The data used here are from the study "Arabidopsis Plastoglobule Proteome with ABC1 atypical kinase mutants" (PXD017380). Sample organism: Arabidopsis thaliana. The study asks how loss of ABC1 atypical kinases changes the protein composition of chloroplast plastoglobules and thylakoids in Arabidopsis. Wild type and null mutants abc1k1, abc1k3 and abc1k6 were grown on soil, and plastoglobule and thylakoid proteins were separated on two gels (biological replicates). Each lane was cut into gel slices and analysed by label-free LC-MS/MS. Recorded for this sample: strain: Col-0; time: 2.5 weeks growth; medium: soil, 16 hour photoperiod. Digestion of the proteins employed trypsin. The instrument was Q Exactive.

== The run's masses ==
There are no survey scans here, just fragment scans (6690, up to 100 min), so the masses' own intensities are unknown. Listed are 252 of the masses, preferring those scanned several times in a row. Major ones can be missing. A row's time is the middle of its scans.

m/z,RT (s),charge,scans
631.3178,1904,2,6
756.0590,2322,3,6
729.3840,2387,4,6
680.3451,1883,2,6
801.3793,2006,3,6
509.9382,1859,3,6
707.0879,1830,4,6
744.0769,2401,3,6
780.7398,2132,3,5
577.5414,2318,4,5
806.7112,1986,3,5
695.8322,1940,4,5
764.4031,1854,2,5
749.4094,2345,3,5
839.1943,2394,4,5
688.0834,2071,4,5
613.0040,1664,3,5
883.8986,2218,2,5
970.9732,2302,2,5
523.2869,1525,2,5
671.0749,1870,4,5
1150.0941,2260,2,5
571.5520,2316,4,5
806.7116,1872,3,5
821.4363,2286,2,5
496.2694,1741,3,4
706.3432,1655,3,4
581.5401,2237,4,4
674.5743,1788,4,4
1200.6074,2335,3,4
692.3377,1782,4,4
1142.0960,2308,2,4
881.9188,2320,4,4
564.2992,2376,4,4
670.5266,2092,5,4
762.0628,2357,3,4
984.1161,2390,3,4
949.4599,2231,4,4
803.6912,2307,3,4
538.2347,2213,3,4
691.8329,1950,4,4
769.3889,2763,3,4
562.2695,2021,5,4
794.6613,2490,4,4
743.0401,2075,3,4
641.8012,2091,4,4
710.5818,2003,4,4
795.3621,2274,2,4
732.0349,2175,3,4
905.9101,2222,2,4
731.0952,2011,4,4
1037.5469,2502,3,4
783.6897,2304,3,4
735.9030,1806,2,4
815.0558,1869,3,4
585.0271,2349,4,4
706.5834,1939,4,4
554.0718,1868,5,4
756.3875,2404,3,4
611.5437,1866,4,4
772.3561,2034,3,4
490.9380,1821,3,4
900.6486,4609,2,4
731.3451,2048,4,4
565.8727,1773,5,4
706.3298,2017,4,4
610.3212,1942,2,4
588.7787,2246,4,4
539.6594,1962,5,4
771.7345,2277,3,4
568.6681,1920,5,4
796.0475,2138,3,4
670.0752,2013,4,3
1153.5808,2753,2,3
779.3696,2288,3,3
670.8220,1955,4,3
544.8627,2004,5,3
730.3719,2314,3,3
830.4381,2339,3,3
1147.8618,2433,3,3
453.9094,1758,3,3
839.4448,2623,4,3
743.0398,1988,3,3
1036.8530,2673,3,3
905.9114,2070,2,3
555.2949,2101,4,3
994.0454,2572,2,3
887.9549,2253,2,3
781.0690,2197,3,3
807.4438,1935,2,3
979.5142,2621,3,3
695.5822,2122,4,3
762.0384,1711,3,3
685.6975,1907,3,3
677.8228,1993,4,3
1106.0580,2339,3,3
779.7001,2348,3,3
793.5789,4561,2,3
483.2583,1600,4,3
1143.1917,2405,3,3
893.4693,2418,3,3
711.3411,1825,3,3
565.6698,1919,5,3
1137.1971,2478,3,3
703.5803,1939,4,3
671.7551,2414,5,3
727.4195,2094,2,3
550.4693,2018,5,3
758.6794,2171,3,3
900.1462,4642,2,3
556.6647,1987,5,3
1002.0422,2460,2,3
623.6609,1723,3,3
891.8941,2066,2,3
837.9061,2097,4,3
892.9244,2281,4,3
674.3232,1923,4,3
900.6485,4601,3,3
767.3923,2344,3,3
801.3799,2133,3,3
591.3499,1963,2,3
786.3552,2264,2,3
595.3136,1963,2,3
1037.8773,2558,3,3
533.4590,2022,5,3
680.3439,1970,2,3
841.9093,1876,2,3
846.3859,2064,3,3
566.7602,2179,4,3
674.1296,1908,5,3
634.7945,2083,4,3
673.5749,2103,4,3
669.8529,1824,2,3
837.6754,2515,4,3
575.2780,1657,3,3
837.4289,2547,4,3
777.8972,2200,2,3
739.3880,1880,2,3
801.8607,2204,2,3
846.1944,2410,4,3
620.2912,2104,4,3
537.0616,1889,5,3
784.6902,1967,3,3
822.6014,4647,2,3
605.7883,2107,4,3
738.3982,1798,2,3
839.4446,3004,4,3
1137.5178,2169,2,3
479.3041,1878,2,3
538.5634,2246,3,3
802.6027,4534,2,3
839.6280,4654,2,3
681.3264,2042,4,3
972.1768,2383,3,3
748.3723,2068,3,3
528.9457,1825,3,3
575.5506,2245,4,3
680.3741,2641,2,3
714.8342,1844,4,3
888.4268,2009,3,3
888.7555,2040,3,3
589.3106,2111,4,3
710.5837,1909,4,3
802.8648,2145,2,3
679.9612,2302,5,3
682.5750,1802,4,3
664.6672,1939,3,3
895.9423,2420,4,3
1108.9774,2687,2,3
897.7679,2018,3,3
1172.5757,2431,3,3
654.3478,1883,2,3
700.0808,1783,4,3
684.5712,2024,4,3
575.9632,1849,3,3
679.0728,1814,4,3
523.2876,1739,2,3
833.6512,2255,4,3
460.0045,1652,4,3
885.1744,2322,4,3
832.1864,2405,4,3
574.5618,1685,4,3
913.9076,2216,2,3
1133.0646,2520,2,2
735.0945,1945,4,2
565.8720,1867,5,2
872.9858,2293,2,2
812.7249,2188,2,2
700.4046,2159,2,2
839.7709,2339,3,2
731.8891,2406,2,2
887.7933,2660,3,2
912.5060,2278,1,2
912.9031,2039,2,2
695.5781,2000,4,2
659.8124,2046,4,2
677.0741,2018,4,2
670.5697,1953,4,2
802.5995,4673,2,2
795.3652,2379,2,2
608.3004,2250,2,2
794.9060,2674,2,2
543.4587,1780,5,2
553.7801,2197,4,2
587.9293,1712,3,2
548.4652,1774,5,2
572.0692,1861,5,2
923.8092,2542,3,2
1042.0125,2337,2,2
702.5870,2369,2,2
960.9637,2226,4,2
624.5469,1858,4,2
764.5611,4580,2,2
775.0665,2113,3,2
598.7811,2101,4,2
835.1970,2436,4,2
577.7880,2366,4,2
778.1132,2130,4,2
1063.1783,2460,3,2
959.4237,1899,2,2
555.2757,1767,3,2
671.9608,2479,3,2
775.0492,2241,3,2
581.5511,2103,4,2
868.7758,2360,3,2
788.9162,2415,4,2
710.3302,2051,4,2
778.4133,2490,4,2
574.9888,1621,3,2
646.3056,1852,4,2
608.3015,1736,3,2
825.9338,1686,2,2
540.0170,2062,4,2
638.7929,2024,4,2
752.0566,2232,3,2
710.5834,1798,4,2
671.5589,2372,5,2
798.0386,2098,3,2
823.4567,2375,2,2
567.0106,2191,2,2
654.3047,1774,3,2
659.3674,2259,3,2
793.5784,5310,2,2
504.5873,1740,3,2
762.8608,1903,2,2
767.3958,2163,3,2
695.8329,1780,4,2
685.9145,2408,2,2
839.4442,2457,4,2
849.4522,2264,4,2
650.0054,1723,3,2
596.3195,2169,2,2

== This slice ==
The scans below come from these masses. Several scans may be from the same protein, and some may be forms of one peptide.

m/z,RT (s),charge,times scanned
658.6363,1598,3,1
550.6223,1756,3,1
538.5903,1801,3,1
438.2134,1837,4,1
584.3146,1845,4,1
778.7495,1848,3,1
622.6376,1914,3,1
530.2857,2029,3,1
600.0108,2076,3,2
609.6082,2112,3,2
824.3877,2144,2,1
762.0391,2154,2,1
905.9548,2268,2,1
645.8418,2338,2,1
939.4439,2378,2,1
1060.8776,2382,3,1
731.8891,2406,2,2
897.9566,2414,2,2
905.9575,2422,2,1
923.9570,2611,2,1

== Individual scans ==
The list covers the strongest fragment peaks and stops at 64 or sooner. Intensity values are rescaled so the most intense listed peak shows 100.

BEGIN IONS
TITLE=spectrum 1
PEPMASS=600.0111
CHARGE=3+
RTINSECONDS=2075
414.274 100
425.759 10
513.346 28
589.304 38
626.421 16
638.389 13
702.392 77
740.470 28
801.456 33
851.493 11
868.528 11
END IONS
Fragment annotation:
414.27 y4
513.35 y5
626.42 y6
740.47 y7
868.53 y8
589.30 b5
702.39 b6
801.46 b7
851.49 y8-NH3
638.39 b6-CH4SO
Putative peptide: KM[Oxidation]VDVLVEQNIVPGIK (0.99)

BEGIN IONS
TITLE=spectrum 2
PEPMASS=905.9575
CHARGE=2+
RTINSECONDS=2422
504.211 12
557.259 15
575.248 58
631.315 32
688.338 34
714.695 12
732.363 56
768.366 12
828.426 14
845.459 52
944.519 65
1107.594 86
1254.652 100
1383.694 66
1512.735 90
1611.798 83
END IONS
Fragment annotation:
631.32 y5
732.36 y6
845.46 y7
944.52 y8
1107.59 y9
1254.65 y10
1383.69 y11
1512.74 y12
1611.80 y13
557.26 b5
828.43 y7-NH3
Putative peptide: AQVEEFYVITWNSPK (0.99)

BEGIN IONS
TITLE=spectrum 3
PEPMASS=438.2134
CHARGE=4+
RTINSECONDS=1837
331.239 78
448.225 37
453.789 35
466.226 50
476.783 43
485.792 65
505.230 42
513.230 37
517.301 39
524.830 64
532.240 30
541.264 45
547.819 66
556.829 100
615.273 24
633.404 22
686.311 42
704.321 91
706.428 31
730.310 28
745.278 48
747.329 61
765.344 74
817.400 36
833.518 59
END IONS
Fragment annotation:
331.24 y3
541.26 y5
704.32 y6
817.40 y7
765.34 b6
466.23 y4-H2O
686.31 y6-H2O
532.24 b4-H2O
747.33 b6-H2O
Putative peptide: EKYETNPALYGELAK plus an aluminium ion in place of three protons (+23.958 Da), site not determined (0.40)

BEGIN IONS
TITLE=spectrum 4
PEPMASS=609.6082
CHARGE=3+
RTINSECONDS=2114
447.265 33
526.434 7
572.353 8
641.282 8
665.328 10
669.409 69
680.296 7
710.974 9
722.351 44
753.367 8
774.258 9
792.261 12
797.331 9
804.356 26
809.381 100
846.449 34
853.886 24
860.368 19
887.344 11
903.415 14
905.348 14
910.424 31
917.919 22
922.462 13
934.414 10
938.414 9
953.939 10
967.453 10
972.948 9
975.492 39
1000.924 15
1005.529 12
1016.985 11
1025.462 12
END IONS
Fragment annotation: nothing assigned
Putative peptide: not identified

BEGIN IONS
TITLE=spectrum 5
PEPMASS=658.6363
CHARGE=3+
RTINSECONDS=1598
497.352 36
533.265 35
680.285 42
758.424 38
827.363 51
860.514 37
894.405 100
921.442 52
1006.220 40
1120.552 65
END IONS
Fragment annotation:
533.27 y5
680.29 y6
827.36 y7
894.41 y16 2+
921.44 b9
Putative peptide: SVVTHPQDGPEFM[Oxidation]AEDAK (0.90)

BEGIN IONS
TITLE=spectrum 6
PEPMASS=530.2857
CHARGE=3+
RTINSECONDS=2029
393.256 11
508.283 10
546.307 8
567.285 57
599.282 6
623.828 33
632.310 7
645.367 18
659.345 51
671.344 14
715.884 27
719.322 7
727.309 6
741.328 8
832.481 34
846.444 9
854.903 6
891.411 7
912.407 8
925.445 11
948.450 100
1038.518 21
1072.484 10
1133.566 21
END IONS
Fragment annotation:
393.26 y3
508.28 y4
671.34 y5
891.41 y7
948.45 y8
1133.57 y9
567.29 y9 2+
623.83 y10 2+
659.35 y11 2+
715.88 y12 2+
Putative peptide: GTLALK[Carbamidomethyl]GGYYDFVK (0.75)

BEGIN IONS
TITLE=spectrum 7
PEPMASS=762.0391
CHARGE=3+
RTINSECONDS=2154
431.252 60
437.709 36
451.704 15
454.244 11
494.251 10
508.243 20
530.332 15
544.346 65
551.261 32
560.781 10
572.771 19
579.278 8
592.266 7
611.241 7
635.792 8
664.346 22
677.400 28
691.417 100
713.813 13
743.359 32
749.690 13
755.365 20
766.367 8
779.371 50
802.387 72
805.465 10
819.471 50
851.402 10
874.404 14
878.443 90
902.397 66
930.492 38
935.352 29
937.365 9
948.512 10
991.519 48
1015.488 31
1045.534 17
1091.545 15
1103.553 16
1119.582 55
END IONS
Fragment annotation: nothing assigned
Putative peptide: no reliable match

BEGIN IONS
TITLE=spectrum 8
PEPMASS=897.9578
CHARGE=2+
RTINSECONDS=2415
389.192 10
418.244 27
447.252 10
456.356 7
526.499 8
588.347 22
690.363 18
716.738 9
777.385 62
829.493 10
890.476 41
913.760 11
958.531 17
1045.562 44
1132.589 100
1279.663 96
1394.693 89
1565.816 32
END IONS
Fragment annotation:
418.24 y4
588.35 y6
829.49 y8
958.53 y9
1045.56 y10
1132.59 y11
1279.66 y12
1394.69 y13
Putative peptide: VMGLDFSSEQLAVAATR (0.99)

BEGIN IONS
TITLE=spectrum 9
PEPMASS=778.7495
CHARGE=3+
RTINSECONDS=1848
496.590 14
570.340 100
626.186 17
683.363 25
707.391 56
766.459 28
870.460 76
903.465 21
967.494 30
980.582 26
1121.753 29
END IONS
Fragment annotation:
570.34 y5
707.39 y6
870.46 y7
766.46 b7
683.36 b13 2+
Putative peptide: PTRNIAIGGVQEEVYHPNALR (0.90)

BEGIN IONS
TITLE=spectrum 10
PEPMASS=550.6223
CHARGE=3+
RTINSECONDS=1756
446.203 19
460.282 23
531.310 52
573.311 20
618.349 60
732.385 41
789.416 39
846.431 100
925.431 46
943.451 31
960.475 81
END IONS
Fragment annotation:
460.28 y4
531.31 y5
618.35 y6
732.39 y7
789.42 y8
846.43 y9
960.48 y10
943.45 y10-NH3
573.31 b6-H2O
Putative peptide: IIYGGSVNGGNSAELAK (0.90)

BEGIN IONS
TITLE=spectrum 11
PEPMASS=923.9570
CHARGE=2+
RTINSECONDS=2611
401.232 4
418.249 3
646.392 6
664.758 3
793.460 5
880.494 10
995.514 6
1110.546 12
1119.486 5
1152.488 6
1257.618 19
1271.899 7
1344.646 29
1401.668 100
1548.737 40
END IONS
Fragment annotation:
646.39 y6
793.46 y7
880.49 y8
995.51 y9
1110.55 y10
1257.62 y11
1344.65 y12
1401.67 y13
1548.74 y14
Putative peptide: AGVAFGSFDDSFSLASLR (0.99)

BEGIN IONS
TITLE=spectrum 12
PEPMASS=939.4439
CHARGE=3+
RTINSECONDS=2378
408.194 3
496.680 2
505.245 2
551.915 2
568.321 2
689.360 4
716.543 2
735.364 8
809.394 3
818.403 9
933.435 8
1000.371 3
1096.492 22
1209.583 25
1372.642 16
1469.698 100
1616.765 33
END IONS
Fragment annotation: nothing assigned
Putative peptide: no peptide assigned

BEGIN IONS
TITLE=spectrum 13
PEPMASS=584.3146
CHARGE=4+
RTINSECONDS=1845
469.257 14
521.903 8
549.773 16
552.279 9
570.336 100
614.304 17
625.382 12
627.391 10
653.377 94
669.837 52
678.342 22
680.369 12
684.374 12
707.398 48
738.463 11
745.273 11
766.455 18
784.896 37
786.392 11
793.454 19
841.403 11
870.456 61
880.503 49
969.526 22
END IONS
The same neutral mass as scan 9, at another charge and at about the same time. The peaks in common include scan 9's b7, y5, y6 and y7.
Fragment annotation:
570.34 y5
707.40 y6
870.46 y7
969.53 y8
614.30 y10 2+
678.34 y11 2+
784.90 y14 2+
469.26 b4
653.38 b6
766.46 b7
880.50 b9
669.84 y11-NH3 2+
625.38 a6
738.46 a7
Putative peptide: PTRNIAIGGVQEEVYHPNALR (0.99)

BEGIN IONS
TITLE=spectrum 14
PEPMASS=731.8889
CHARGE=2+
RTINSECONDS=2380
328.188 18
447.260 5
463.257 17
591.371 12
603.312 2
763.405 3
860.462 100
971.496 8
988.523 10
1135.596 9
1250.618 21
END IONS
Fragment annotation:
591.37 y5
763.41 y7
860.46 y8
988.52 y9
1135.60 y10
1250.62 y11
328.19 b3
603.31 b5
971.50 y9-NH3
Putative peptide: VLDFQPGDAFVVR (0.99)

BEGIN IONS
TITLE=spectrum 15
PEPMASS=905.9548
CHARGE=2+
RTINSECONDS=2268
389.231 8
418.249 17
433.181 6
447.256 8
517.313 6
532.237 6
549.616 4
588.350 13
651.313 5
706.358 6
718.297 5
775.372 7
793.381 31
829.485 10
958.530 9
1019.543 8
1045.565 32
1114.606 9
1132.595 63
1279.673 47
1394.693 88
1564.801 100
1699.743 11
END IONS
Compared with scan 8, the neutral mass is about 15.99 Da heavier. Recurring here: that scan's y4, y6, y8, y9, y10, y11, y12 and y13.
Fragment annotation:
418.25 y4
517.31 y5
588.35 y6
829.49 y8
958.53 y9
1045.57 y10
1132.60 y11
1279.67 y12
1394.69 y13
1564.80 y15
532.24 b5
1114.61 y11-H2O
Putative peptide: VM[Oxidation]GLDFSSEQLAVAATR (0.99)

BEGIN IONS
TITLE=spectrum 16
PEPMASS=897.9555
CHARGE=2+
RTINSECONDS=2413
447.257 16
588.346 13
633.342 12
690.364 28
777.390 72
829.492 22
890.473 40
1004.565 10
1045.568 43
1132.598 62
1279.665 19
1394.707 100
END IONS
The same precursor as scan 8 and at about the same time. Shared peaks include scan 8's y6, y8, y10, y11, y12 and y13.
Fragment annotation:
588.35 y6
829.49 y8
1045.57 y10
1132.60 y11
1279.67 y12
1394.71 y13
Putative peptide: VMGLDFSSEQLAVAATR (0.90)

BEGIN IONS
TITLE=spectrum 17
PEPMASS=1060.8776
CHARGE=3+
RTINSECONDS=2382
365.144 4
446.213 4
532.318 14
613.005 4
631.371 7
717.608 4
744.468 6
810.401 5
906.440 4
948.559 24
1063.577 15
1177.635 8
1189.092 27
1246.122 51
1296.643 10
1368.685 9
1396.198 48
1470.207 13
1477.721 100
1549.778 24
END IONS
Fragment annotation:
532.32 y6
631.37 y7
744.47 y8
948.56 y10
1063.58 y11
1549.78 y15
1189.09 y24 2+
1246.12 y25 2+
1396.20 y29 2+
1477.72 y30 2+
365.14 int(YGGS)
Putative peptide: IIYGGSVNGGNSAELAKEEDIDGFLVGGASLK (0.90)

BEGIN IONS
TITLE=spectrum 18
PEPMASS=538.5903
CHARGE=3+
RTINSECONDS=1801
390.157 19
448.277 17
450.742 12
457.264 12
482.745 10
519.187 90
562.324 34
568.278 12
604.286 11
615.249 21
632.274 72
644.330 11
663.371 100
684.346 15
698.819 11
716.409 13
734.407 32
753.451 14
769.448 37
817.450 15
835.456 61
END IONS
Fragment annotation:
448.28 y4
562.32 y5
663.37 y6
734.41 y7
835.46 y8
519.19 b4
632.27 b5
817.45 y8-H2O
482.75 y9-H2O 2+
568.28 b5-CH4SO
615.25 b5-NH3
Putative peptide: M[Oxidation]QNELM[Oxidation]TATNSLTK (0.99)

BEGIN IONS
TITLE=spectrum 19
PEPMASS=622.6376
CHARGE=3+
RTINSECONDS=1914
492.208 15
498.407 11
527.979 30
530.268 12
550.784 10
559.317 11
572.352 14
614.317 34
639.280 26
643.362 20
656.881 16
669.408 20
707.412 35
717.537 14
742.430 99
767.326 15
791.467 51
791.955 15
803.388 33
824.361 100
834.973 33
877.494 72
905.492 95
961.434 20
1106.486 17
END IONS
Fragment annotation:
492.21 y4
639.28 y5
767.33 y6
824.36 y7
961.43 y8
530.27 b4
643.36 b5
742.43 b6
905.49 b7
614.32 b10 2+
1106.49 y9-H2O
877.49 a7
Putative peptide: RPFELVYHGQFDDSR (0.99)

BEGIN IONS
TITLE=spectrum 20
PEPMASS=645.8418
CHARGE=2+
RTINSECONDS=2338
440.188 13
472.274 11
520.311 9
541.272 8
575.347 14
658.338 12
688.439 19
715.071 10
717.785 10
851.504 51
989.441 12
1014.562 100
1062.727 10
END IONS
Fragment annotation:
851.50 y7
1014.56 y8
440.19 b3
Putative peptide: EFYKGDIYKK (0.60)

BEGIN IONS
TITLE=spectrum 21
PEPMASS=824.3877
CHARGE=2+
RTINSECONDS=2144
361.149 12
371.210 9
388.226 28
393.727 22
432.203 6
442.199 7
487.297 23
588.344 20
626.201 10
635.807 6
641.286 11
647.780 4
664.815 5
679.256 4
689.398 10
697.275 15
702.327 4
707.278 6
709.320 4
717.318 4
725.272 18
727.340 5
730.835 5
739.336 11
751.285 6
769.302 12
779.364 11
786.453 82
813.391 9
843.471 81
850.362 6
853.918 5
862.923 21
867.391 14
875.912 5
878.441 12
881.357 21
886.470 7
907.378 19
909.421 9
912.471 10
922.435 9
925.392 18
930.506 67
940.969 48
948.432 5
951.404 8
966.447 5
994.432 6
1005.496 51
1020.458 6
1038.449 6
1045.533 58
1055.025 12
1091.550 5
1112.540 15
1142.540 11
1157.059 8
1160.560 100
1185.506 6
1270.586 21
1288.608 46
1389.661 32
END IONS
Fragment annotation: nothing assigned
Putative peptide: not identified

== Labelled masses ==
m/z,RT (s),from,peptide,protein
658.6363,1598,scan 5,SVVTHPQDGPEFM[Oxidation]AEDAK,Thioredoxin domain-containing protein (A0A178WFY6)
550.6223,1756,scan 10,IIYGGSVNGGNSAELAK,TIM
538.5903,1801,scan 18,M[Oxidation]QNELM[Oxidation]TATNSLTK,"Dimethylallyl, adenosine tRNA methylthiotransferase (Q8VY70)"
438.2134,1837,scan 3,"EKYETNPALYGELAK, carrying an aluminium ion in place of three protons (+23.958 Da) at an undetermined site (only a guess)","BCA1 (or a close relative), if the peptide is right"
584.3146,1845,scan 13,PTRNIAIGGVQEEVYHPNALR,TIP1-2
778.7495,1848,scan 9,PTRNIAIGGVQEEVYHPNALR,TIP1-2
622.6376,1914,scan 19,RPFELVYHGQFDDSR,Thioredoxin domain-containing protein (A0A178WFY6)
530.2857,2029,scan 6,GTLALK[Carbamidomethyl]GGYYDFVK (uncertain),"BCA1, if the peptide is right"
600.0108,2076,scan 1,KM[Oxidation]VDVLVEQNIVPGIK,FBA2 (or a close relative)
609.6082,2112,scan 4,unknown,-
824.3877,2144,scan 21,unknown,-
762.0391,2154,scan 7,unknown,-
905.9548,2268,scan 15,VM[Oxidation]GLDFSSEQLAVAATR,MENG
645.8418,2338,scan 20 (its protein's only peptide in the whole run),EFYKGDIYKK (uncertain),"Uncharacterized protein (A0A178VZ10), if the peptide is right (rests on one peptide)"
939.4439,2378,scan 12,unknown,-
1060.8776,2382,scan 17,IIYGGSVNGGNSAELAKEEDIDGFLVGGASLK,TIM
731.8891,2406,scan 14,VLDFQPGDAFVVR,BCA1
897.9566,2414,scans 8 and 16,VMGLDFSSEQLAVAATR,MENG
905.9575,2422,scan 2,AQVEEFYVITWNSPK,psaD1 (or a close relative)
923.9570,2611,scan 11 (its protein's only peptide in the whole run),AGVAFGSFDDSFSLASLR,TIP2-1 (rests on one peptide)

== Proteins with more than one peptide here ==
- Scans 5 and 19: 2 peptides of Thioredoxin domain-containing protein (AXX17_At1g22400, A0A178WFY6). These scans cover residues 139-156 and 193-207 of its 271 residues.
- Scans 10 and 17: 2 peptides of Triosephosphate isomerase, chloroplastic (TIM, Q9SKP6). These scans cover residues 266-297 of its 315 residues.